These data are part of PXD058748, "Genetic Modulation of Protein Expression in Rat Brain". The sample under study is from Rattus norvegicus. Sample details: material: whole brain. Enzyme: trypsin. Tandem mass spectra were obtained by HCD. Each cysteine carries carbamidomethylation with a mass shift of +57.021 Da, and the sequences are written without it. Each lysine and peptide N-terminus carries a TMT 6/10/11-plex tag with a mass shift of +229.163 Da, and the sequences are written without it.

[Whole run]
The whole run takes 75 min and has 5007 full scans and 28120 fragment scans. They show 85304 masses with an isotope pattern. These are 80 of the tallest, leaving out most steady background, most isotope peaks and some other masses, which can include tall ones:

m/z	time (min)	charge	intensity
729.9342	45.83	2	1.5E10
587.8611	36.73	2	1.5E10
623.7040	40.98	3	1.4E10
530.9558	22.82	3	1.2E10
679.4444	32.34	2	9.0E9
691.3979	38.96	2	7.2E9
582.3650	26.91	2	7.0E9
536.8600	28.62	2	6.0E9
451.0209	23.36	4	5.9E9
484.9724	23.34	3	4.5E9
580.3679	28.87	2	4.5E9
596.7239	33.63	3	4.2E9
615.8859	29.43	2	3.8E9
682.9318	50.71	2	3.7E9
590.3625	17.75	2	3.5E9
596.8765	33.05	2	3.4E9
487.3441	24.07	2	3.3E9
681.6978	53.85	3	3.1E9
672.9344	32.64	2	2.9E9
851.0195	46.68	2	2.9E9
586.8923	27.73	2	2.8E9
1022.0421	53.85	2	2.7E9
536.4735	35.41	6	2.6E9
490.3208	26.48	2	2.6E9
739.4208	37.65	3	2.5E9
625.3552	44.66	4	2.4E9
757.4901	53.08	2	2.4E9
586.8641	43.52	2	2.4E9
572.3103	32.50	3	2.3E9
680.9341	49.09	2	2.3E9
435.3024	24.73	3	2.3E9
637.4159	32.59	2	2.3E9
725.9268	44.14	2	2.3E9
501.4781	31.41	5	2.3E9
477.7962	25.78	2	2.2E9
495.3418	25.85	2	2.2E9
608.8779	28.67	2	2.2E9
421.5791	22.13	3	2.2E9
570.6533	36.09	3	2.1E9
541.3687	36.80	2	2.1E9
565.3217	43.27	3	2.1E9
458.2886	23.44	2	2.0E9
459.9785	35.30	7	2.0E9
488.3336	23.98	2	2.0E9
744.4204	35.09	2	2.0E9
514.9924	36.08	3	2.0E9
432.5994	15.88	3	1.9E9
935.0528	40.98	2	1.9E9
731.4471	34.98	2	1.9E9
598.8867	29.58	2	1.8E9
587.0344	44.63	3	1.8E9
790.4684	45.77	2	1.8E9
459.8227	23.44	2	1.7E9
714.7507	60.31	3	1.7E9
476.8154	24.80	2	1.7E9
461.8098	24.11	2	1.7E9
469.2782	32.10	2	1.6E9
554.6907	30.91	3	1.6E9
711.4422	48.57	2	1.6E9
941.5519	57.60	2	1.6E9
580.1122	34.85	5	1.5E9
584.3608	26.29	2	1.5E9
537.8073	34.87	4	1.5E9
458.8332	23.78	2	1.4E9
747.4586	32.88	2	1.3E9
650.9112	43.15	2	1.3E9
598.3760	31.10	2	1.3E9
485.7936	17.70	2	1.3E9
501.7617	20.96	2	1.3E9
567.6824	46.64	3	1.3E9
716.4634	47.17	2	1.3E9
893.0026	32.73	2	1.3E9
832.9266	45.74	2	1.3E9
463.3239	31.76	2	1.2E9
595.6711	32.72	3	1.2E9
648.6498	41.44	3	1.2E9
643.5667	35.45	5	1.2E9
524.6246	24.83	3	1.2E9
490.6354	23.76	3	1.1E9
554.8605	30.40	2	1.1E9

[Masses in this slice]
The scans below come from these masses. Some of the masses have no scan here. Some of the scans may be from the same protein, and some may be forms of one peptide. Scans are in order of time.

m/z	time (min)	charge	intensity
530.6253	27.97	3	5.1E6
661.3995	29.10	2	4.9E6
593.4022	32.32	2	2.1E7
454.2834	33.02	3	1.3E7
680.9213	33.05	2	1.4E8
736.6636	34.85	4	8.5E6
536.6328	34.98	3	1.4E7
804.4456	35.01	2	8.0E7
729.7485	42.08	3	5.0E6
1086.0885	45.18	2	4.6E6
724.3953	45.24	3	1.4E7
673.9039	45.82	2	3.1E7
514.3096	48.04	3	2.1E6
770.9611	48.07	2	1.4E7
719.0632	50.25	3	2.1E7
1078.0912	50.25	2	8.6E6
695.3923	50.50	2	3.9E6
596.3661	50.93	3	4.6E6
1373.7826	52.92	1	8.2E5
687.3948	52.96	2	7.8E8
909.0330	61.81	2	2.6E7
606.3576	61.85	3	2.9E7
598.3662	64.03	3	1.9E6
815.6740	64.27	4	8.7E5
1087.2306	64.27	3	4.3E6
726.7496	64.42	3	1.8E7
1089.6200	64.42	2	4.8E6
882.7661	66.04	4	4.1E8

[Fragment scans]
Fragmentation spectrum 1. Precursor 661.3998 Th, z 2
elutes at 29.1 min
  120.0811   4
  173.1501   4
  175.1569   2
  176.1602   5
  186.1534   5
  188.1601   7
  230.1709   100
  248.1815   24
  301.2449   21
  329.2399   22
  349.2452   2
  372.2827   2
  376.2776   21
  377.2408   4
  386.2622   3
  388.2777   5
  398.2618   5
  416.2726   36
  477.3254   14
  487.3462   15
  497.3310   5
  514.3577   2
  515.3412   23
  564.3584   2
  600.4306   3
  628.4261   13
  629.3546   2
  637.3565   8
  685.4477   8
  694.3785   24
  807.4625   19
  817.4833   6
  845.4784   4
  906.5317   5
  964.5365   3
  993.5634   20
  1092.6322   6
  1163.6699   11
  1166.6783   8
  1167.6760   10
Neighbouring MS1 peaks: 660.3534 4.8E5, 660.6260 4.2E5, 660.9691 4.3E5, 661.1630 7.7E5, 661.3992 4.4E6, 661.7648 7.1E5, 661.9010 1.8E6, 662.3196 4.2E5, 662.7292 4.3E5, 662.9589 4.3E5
Putative IDs:
1. VSVLGCTK, probability 0.99
Source protein: CUB and Sushi multiple domains 2 (Csmd2, A0ABK0LJ80)
Fragment assignments: 376.2776 is y1; 477.3254 is y2; 637.3565 is y3; 694.3785 is y4; 807.4625 is y5; 906.5317 is y6; 993.5634 is y7; 329.2399 is b1; 416.2726 is b2; 515.3412 is b3; 628.4261 is b4; 685.4477 is b5; 845.4784 is b6; 398.2618 is b2-H2O; 497.3310 is b3-H2O; 301.2449 is a1; 388.2777 is a2; 487.3462 is a3; 600.4306 is a4; 817.4833 is a6; 230.1709 is intact tag

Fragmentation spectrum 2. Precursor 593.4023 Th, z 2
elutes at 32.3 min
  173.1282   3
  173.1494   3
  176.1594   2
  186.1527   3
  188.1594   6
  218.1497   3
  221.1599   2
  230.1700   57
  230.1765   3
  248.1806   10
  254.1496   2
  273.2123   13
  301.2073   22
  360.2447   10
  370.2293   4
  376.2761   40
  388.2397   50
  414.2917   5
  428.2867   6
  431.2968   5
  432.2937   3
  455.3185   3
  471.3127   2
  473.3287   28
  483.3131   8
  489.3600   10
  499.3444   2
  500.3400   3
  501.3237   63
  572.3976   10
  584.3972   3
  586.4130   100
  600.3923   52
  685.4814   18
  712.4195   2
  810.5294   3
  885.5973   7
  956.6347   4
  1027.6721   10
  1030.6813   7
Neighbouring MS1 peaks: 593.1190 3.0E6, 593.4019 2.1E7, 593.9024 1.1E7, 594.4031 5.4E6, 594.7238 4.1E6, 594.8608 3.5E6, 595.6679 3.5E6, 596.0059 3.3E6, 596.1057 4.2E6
Putative IDs:
1. ASIVPLK, probability 0.98
Source protein: ATP synthase F(0) complex subunit f, mitochondrial (Atp5mf, D3ZAF6)
Fragment assignments: 376.2761 is y1; 489.3600 is y2; 586.4130 is y3; 685.4814 is y4; 885.5973 is y6; 301.2073 is b1; 388.2397 is b2; 501.3237 is b3; 600.3923 is b4; 810.5294 is b6; 370.2293 is b2-H2O; 483.3131 is b3-H2O; 273.2123 is a1; 360.2447 is a2; 473.3287 is a3; 572.3976 is a4; 584.3972 is parent-H2O(2+); 230.1700 is intact tag

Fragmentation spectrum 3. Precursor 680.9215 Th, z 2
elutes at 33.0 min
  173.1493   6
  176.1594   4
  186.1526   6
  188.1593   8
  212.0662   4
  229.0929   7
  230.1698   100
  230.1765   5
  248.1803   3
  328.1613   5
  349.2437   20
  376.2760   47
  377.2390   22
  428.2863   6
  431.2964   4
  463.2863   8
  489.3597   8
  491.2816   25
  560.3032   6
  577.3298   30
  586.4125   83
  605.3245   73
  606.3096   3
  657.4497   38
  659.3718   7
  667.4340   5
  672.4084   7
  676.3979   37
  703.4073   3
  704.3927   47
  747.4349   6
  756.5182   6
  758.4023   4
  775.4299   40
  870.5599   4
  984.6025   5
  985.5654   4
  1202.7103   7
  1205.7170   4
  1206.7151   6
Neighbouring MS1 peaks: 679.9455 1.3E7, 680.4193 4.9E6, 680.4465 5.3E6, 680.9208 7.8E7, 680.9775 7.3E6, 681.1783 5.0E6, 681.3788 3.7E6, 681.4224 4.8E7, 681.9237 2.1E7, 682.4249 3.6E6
Putative IDs:
1. FNNVAPLK, probability 0.99
Source protein: Contactin-associated protein 1 (Cntnap1, P97846)
Fragment assignments: 376.2760 is y1; 489.3597 is y2; 586.4125 is y3; 657.4497 is y4; 756.5182 is y5; 870.5599 is y6; 984.6025 is y7; 377.2390 is b1; 491.2816 is b2; 605.3245 is b3; 704.3927 is b4; 775.4299 is b5; 985.5654 is b7; 758.4023 is b5-NH3; 349.2437 is a1; 463.2863 is a2; 577.3298 is a3; 676.3979 is a4; 747.4349 is a5; 672.4084 is parent-NH3(2+); 229.0929 is int. NN; 328.1613 is int. NNV; 230.1698 is intact tag

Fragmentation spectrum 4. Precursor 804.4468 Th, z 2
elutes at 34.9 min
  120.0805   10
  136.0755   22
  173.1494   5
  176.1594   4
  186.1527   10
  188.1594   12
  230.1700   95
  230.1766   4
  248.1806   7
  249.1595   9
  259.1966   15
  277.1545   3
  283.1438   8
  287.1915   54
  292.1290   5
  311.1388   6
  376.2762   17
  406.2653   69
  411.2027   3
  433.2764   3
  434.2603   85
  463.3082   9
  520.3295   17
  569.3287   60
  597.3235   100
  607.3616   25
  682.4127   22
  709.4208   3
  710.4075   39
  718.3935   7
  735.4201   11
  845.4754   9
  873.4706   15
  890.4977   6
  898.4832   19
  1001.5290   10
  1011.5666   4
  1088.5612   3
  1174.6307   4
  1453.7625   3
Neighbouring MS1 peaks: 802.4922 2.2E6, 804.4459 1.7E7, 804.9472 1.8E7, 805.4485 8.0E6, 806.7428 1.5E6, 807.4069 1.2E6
Putative IDs:
1. GFYIYQSGSK, probability 0.99
Source protein: Trifunctional enzyme subunit alpha, mitochondrial (Hadha, Q64428)
Fragment assignments: 376.2762 is y1; 463.3082 is y2; 520.3295 is y3; 607.3616 is y4; 735.4201 is y5; 898.4832 is y6; 1011.5666 is y7; 1174.6307 is y8; 287.1915 is b1; 434.2603 is b2; 597.3235 is b3; 710.4075 is b4; 873.4706 is b5; 1001.5290 is b6; 1088.5612 is b7; 718.3935 is y5-NH3; 259.1966 is a1; 406.2653 is a2; 569.3287 is a3; 682.4127 is a4; 845.4754 is a5; 249.1595 is int. YI-CO; 277.1545 is int. YI; 283.1438 is int. FY-CO; 292.1290 is int. YQ; 311.1388 is int. FY; 120.0805 is imm(F); 136.0755 is imm(Y); 230.1700 is intact tag

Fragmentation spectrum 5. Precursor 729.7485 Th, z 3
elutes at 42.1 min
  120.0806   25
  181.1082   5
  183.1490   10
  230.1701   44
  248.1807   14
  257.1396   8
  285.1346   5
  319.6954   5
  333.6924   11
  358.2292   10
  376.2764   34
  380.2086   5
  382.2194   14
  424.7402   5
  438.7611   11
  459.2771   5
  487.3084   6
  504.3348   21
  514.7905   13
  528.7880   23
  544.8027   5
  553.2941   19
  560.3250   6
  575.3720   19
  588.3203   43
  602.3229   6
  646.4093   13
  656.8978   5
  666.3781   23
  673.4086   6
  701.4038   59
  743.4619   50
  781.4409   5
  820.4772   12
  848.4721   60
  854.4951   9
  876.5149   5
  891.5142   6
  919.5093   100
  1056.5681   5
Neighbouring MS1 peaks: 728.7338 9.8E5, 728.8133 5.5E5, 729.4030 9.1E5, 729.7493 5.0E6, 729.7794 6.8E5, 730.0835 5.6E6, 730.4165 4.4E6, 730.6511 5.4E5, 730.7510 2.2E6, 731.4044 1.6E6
Putative IDs:
1. QTELFAHFIQPAAQK, probability 0.99
Source protein: SWI/SNF related, matrix associated, actin dependent regulator of chromatin, subfamily a, member 5 (Smarca5, A0A8I5ZQQ5)
Fragment assignments: 376.2764 is y1; 504.3348 is y2; 575.3720 is y3; 646.4093 is y4; 743.4619 is y5; 358.2292 is b1; 459.2771 is b2; 588.3203 is b3; 701.4038 is b4; 848.4721 is b5; 919.5093 is b6; 1056.5681 is b7; 528.7880 is b7(2+); 602.3229 is b8(2+); 487.3084 is y2-NH3; 854.4951 is y6-NH3; 560.3250 is a3; 673.4086 is a4; 820.4772 is a5; 891.5142 is a6; 257.1396 is int. HF-CO; 285.1346 is int. HF; 120.0806 is imm(F); 230.1701 is intact tag

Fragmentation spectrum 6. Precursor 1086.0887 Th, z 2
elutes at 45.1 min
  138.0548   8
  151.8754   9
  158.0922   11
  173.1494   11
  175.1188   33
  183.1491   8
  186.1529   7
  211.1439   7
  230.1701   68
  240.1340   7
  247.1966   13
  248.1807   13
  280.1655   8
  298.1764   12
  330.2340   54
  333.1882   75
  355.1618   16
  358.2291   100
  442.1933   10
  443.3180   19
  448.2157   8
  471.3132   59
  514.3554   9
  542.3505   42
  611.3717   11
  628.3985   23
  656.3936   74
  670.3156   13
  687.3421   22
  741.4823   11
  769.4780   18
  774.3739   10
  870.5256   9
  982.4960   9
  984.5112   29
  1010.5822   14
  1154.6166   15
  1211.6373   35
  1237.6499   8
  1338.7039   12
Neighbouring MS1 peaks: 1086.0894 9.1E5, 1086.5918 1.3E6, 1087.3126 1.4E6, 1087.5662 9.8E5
Putative IDs:
1. QLANITM(ox)GLPLSPAADSAR, probability 0.99
Source protein: WD repeat-containing protein 7 (Wdr7, Q9ERH3)
Fragment assignments: 175.1188 is y1; 333.1882 is y3; 448.2157 is y4; 687.3421 is y7; 774.3739 is y8; 984.5112 is y10; 1154.6166 is y12; 358.2291 is b1; 471.3132 is b2; 542.3505 is b3; 656.3936 is b4; 769.4780 is b5; 870.5256 is b6; 158.0922 is y1-NH3; 670.3156 is y7-NH3; 1237.6499 is y13-CH4SO; 1338.7039 is y14-CH4SO; 1010.5822 is b8-CH4SO; 330.2340 is a1; 443.3180 is a2; 514.3554 is a3; 628.3985 is a4; 741.4823 is a5; 183.1491 is int. LP-CO; 211.1439 is int. LP; 240.1340 is int. PAA; 280.1655 is int. PLS-H2O; 298.1764 is int. PLS; 355.1618 is int. PAAD; 442.1933 is int. PAADS; 230.1701 is intact tag

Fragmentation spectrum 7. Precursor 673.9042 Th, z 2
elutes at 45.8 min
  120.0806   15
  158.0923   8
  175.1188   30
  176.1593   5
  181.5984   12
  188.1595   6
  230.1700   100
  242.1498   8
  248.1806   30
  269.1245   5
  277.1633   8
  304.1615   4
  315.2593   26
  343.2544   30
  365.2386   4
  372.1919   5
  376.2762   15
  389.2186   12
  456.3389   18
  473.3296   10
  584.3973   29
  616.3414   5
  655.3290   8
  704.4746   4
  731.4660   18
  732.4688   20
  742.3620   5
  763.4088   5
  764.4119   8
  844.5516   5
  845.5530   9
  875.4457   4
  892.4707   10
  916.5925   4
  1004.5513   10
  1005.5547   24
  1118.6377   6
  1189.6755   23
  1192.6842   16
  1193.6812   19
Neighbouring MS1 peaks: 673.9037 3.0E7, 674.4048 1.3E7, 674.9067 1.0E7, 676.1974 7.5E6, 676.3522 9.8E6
Putative IDs:
1. IIQFIAQER, probability 0.99
Source protein: FRY microtubule binding protein (Fry, A0A096MKB4)
Fragment assignments: 175.1188 is y1; 304.1615 is y2; 616.3414 is y5; 763.4088 is y6; 1004.5513 is y8; 343.2544 is b1; 456.3389 is b2; 584.3973 is b3; 731.4660 is b4; 844.5516 is b5; 158.0923 is y1-NH3; 315.2593 is a1; 389.2186 is int. IQF; 120.0806 is imm(F); 230.1700 is intact tag

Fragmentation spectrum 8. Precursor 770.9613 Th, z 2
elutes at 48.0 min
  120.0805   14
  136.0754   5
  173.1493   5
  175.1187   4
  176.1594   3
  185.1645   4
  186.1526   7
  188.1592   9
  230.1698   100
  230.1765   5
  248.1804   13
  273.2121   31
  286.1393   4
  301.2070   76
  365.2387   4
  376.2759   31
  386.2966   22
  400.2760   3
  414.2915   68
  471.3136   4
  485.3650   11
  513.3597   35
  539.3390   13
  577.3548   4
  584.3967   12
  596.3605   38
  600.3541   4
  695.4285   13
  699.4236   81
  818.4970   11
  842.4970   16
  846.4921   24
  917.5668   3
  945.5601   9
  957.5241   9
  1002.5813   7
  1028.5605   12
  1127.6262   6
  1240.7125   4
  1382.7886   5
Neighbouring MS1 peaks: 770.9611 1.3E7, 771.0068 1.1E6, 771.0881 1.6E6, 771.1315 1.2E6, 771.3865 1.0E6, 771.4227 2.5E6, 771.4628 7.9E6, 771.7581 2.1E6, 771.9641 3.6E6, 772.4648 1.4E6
Putative IDs:
1. ALVADFVGYK, probability 0.99
Source protein: Bcl2-like 2 (Bcl2l2, A0ABK0KYJ0)
Fragment assignments: 376.2759 is y1; 539.3390 is y2; 596.3605 is y3; 695.4285 is y4; 842.4970 is y5; 957.5241 is y6; 1028.5605 is y7; 1127.6262 is y8; 1240.7125 is y9; 301.2070 is b1; 414.2915 is b2; 513.3597 is b3; 584.3967 is b4; 699.4236 is b5; 846.4921 is b6; 945.5601 is b7; 1002.5813 is b8; 273.2121 is a1; 386.2966 is a2; 485.3650 is a3; 818.4970 is a6; 917.5668 is a7; 286.1393 is int. VAD; 120.0805 is imm(F); 136.0754 is imm(Y); 230.1698 is intact tag

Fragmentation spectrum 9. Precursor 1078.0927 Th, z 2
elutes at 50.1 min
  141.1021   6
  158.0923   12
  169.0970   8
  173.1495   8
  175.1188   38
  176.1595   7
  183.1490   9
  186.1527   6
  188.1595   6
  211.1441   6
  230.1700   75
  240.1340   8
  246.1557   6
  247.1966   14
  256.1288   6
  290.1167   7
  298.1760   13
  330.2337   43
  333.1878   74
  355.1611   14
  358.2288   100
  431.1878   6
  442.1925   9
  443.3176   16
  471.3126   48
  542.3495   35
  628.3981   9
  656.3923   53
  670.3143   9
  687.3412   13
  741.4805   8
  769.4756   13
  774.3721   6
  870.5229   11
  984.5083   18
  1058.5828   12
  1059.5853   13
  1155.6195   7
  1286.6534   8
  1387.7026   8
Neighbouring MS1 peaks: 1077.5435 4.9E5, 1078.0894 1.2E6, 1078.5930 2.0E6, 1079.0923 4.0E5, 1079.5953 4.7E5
Compared with scan 6, the neutral mass is about 15.99 Da lighter. Recurring here: that scan's b4, b5, b6, y1, y3, y7, y8 and y10.
Putative IDs:
1. QLANITMGLPLSPAADSAR, probability 0.99
Source protein: WD repeat-containing protein 7 (Wdr7, Q9ERH3)
Fragment assignments: 175.1188 is y1; 246.1557 is y2; 333.1878 is y3; 687.3412 is y7; 774.3721 is y8; 984.5083 is y10; 358.2288 is b1; 471.3126 is b2; 542.3495 is b3; 656.3923 is b4; 769.4756 is b5; 870.5229 is b6; 1058.5828 is b8; 158.0923 is y1-NH3; 431.1878 is y4-NH3; 670.3143 is y7-NH3; 330.2337 is a1; 443.3176 is a2; 628.3981 is a4; 741.4805 is a5; 141.1021 is int. PA-CO; 169.0970 is int. PA; 183.1490 is int. LP-CO; 211.1441 is int. LP; 240.1340 is int. PAA; 256.1288 is int. SPA; 290.1167 is int. TMG; 298.1760 is int. PLS; 355.1611 is int. PAAD; 442.1925 is int. PAADS; 230.1700 is intact tag; 1059.5853 is b8 iso1

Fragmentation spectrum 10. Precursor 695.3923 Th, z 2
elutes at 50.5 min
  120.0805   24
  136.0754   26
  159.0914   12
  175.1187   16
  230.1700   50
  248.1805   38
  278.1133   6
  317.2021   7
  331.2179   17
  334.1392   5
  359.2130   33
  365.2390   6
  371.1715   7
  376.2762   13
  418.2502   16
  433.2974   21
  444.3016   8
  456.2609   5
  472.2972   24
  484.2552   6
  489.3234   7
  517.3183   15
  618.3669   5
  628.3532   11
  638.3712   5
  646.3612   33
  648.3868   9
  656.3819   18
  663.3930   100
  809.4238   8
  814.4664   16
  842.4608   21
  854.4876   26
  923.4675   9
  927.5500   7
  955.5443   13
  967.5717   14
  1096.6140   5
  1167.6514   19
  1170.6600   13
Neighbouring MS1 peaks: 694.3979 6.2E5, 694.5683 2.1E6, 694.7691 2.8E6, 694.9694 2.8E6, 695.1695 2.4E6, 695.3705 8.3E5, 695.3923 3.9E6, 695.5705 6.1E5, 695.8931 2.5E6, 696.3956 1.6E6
Putative IDs:
1. ELPSWILM(ox)R, probability 0.99
Source protein: ATP synthase F(0) complex subunit f, mitochondrial (Atp5mf, D3ZAF6)
Fragment assignments: 175.1187 is y1; 359.2130 is b1; 472.2972 is b2; 656.3819 is b4; 842.4608 is b5; 955.5443 is b6; 854.4876 is y7-CH4SO; 967.5717 is y8-CH4SO; 638.3712 is b4-H2O; 331.2179 is a1; 444.3016 is a2; 814.4664 is a5; 927.5500 is a6; 663.3930 is parent-CH4SO(2+); 371.1715 is int. PSW; 484.2552 is int. LPSW; 159.0914 is imm(W); 230.1700 is intact tag

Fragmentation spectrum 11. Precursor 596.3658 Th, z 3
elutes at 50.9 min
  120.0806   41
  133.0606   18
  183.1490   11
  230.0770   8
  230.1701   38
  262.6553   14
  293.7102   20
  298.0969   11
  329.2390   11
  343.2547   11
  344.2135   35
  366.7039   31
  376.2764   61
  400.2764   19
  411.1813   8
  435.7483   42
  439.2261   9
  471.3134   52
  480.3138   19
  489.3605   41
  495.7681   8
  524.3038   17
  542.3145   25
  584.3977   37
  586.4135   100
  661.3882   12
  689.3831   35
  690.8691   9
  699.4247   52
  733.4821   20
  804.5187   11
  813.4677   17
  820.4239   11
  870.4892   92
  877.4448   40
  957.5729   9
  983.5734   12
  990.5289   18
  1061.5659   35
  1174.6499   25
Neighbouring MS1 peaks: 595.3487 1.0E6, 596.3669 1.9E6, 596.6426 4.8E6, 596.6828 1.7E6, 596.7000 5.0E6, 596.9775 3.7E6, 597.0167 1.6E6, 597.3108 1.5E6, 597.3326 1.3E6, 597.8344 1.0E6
Putative IDs:
1. VAAIDNGLAFPLK, probability 0.99
Source protein: Phosphatidylinositol 4-kinase type 2-alpha (Pi4k2a, Q99M64)
Fragment assignments: 376.2764 is y1; 489.3605 is y2; 586.4135 is y3; 293.7102 is y3(2+); 733.4821 is y4; 804.5187 is y5; 329.2390 is b1; 400.2764 is b2; 471.3134 is b3; 584.3977 is b4; 699.4247 is b5; 813.4677 is b6; 870.4892 is b7; 983.5734 is b8; 230.0770 is int. DN; 120.0806 is imm(F); 230.1701 is intact tag

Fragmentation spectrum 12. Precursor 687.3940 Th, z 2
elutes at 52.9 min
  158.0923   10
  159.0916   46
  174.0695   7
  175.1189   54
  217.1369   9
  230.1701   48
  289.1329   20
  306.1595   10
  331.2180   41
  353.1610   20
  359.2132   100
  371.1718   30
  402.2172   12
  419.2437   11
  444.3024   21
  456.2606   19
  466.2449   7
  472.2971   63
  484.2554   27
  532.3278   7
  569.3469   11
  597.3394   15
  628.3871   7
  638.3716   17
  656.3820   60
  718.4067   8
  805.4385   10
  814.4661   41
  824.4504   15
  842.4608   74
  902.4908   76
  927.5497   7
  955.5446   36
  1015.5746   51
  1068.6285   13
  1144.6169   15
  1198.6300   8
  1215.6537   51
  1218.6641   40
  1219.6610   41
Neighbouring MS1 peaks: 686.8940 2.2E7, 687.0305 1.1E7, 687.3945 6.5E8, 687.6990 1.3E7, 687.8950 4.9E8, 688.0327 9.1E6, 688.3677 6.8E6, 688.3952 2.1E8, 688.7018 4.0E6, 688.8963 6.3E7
Compared with scan 10, this peptide measures about 16.00 Da lighter. Recurring here: scan 10's b1, b2, b4, b5, b6 and y1.
Putative IDs:
1. ELPSWILMR, probability 0.99
Source protein: ATP synthase F(0) complex subunit f, mitochondrial (Atp5mf, D3ZAF6)
Fragment assignments: 175.1189 is y1; 306.1595 is y2; 419.2437 is y3; 532.3278 is y4; 718.4067 is y5; 805.4385 is y6; 902.4908 is y7; 1015.5746 is y8; 359.2132 is b1; 472.2971 is b2; 569.3469 is b3; 656.3820 is b4; 842.4608 is b5; 955.5446 is b6; 1068.6285 is b7; 158.0923 is y1-NH3; 289.1329 is y2-NH3; 402.2172 is y3-NH3; 638.3716 is b4-H2O; 824.4504 is b5-H2O; 331.2180 is a1; 444.3024 is a2; 628.3871 is a4; 814.4661 is a5; 927.5497 is a6; 353.1610 is int. PSW-H2O; 371.1718 is int. PSW; 484.2554 is int. LPSW; 597.3394 is int. PSWIL; 159.0916 is imm(W); 230.1701 is intact tag

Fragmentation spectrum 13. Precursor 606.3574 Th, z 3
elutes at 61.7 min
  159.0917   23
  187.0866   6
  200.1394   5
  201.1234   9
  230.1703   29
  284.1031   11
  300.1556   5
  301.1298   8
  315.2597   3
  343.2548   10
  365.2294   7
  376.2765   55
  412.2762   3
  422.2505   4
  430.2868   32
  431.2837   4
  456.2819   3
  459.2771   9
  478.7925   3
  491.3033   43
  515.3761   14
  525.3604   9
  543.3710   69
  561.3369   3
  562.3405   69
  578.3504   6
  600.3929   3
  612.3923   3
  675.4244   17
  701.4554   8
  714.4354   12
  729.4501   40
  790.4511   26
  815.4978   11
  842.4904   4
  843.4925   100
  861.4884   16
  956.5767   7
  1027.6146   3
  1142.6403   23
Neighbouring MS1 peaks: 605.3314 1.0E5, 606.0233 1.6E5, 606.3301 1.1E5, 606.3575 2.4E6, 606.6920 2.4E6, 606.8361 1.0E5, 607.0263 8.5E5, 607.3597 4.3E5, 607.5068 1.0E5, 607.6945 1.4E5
Putative IDs:
1. LSIWNIADIADK, probability 0.99
Source protein: WD repeat-containing protein 7 (Wdr7, Q9ERH3)
Fragment assignments: 376.2765 is y1; 491.3033 is y2; 562.3405 is y3; 675.4244 is y4; 790.4511 is y5; 861.4884 is y6; 343.2548 is b1; 430.2868 is b2; 543.3710 is b3; 729.4501 is b4; 843.4925 is b5; 956.5767 is b6; 1027.6146 is b7; 1142.6403 is b8; 412.2762 is b2-H2O; 525.3604 is b3-H2O; 315.2597 is a1; 515.3761 is a3; 701.4554 is a4; 815.4978 is a5; 201.1234 is int. SI; 300.1556 is int. IAD; 301.1298 is int. WN; 159.0917 is imm(W); 230.1703 is intact tag

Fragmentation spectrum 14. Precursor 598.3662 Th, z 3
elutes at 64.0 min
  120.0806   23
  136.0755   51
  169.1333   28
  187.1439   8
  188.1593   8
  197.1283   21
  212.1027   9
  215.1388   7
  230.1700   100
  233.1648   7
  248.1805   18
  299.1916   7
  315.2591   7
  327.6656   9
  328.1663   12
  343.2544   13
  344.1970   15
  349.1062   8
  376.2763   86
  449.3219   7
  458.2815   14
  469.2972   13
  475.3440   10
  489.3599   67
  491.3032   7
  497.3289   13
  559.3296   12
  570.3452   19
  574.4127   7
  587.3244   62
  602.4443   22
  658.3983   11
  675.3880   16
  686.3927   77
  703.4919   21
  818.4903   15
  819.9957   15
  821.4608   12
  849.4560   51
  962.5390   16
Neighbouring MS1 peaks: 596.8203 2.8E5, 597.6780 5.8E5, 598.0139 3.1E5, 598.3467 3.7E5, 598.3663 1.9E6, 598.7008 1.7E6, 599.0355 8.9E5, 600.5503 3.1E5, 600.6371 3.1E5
Putative IDs:
1. DLEVYLQTLLK, probability 0.98
Source protein: Nischarin (Nisch, Q4G017)
Fragment assignments: 376.2763 is y1; 489.3599 is y2; 602.4443 is y3; 703.4919 is y4; 458.2815 is b2; 587.3244 is b3; 686.3927 is b4; 849.4560 is b5; 962.5390 is b6; 559.3296 is a3; 658.3983 is a4; 821.4608 is a5; 187.1439 is int. TL-CO; 197.1283 is int. TL-H2O; 215.1388 is int. TL; 136.0755 is imm(Y); 230.1700 is intact tag

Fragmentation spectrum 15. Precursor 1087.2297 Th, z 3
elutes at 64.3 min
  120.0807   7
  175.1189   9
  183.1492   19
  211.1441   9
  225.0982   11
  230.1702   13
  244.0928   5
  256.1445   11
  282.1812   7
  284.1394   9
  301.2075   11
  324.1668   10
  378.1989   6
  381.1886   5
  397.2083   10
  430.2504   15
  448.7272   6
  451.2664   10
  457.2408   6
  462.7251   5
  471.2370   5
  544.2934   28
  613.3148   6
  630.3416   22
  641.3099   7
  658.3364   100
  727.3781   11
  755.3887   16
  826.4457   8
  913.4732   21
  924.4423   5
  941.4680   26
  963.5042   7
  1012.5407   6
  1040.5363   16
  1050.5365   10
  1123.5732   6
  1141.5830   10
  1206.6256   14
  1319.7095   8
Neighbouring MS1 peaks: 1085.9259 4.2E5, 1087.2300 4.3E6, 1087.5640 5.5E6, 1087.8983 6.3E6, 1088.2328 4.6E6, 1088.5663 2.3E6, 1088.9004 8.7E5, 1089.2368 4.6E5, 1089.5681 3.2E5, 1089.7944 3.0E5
Putative IDs:
1. AENNPWVTPIADQFQLGVSHVFEYIR, probability 0.99
Source protein: Ras suppressor protein 1 (Rsu1, A0A8I5ZQM5)
Fragment assignments: 175.1189 is y1; 451.2664 is y3; 727.3781 is y5; 826.4457 is y6; 963.5042 is y7; 1050.5365 is y8; 1206.6256 is y10; 1319.7095 is y11; 301.2075 is b1; 430.2504 is b2; 544.2934 is b3; 658.3364 is b4; 755.3887 is b5; 941.4680 is b6; 1040.5363 is b7; 1141.5830 is b8; 641.3099 is b4-NH3; 924.4423 is b6-NH3; 1123.5732 is b8-H2O; 630.3416 is a4; 913.4732 is a6; 1012.5407 is a7; 183.1492 is int. PI-CO; 211.1441 is int. PI; 225.0982 is int. SH; 244.0928 is int. EN; 256.1445 is int. PW-CO; 282.1812 is int. PIA; 284.1394 is int. PW; 324.1668 is int. VSH; 381.1886 is int. GVSH; 397.2083 is int. PIAD; 471.2370 is int. SHVF; 120.0807 is imm(F); 230.1702 is intact tag

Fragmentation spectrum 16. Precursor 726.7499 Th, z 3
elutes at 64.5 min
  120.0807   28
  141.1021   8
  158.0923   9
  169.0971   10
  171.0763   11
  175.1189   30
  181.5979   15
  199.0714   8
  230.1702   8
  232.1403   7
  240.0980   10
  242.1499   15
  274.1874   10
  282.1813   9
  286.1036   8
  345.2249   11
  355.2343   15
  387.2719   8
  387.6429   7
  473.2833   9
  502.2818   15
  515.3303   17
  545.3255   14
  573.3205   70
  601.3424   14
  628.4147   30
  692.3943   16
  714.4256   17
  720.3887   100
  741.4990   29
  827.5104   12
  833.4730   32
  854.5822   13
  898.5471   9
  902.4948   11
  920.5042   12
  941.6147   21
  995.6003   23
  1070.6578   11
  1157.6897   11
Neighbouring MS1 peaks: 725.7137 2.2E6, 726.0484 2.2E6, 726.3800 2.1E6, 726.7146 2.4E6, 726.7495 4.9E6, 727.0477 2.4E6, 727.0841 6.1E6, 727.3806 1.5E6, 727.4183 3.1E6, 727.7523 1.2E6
Putative IDs:
1. QSGAFLSTSESLILQLVR, probability 0.99
Source protein: Isochorismatase domain containing 2A (Isoc2a, A0A8I6GL72)
Fragment assignments: 175.1189 is y1; 274.1874 is y2; 387.2719 is y3; 515.3303 is y4; 628.4147 is y5; 741.4990 is y6; 854.5822 is y7; 941.6147 is y8; 1070.6578 is y9; 1157.6897 is y10; 502.2818 is b3; 573.3205 is b4; 720.3887 is b5; 833.4730 is b6; 920.5042 is b7; 158.0923 is y1-NH3; 902.4948 is b7-H2O; 545.3255 is a4; 692.3943 is a5; 242.1499 is int. LQ; 355.2343 is int. ILQ; 120.0807 is imm(F); 230.1702 is intact tag

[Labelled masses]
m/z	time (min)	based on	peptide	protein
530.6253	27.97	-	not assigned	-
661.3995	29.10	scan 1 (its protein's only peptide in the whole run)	VSVLGCTK	Csmd2 (rests on one peptide)
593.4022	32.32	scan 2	ASIVPLK	Atp5mf
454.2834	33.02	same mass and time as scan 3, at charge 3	FNNVAPLK	Cntnap1
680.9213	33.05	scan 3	FNNVAPLK	Cntnap1
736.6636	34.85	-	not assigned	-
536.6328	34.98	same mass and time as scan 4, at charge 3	GFYIYQSGSK	Hadha
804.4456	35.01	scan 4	GFYIYQSGSK	Hadha
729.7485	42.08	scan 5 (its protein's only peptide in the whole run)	QTELFAHFIQPAAQK	Smarca5 (rests on one peptide)
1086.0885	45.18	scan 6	QLANITM(ox)GLPLSPAADSAR	Wdr7
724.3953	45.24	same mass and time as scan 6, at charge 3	QLANITM(ox)GLPLSPAADSAR	Wdr7
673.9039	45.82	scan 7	IIQFIAQER	Fry
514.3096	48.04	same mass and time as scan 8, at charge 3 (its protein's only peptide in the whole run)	ALVADFVGYK	Bcl2l2 (rests on one peptide)
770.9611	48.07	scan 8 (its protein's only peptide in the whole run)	ALVADFVGYK	Bcl2l2 (rests on one peptide)
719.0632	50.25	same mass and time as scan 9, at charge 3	QLANITMGLPLSPAADSAR	Wdr7
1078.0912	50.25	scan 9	QLANITMGLPLSPAADSAR	Wdr7
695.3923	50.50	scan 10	ELPSWILM(ox)R	Atp5mf
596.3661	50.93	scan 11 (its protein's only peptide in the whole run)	VAAIDNGLAFPLK	Pi4k2a (rests on one peptide)
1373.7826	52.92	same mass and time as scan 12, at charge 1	ELPSWILMR	Atp5mf
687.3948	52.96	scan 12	ELPSWILMR	Atp5mf
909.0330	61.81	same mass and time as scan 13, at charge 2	LSIWNIADIADK	Wdr7
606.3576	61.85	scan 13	LSIWNIADIADK	Wdr7
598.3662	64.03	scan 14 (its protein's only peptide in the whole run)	DLEVYLQTLLK	Nisch (rests on one peptide)
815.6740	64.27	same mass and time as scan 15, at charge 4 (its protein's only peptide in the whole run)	AENNPWVTPIADQFQLGVSHVFEYIR	Rsu1 (rests on one peptide)
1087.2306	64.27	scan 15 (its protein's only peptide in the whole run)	AENNPWVTPIADQFQLGVSHVFEYIR	Rsu1 (rests on one peptide)
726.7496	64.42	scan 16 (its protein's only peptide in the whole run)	QSGAFLSTSESLILQLVR	Isoc2a (rests on one peptide)
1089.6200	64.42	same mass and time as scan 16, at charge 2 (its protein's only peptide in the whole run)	QSGAFLSTSESLILQLVR	Isoc2a (rests on one peptide)
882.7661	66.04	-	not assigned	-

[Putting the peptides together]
- Scans 2, 10 and 12: 2 peptides of ATP synthase F(0) complex subunit f, mitochondrial (Atp5mf, D3ZAF6). These scans cover residues 2-8 and 19-27 of its 88 residues.
- Scans 6, 9 and 13: 2 peptides of WD repeat-containing protein 7 (Wdr7, Q9ERH3). These scans cover residues 353-364 and 1233-1251 of its 1488 residues.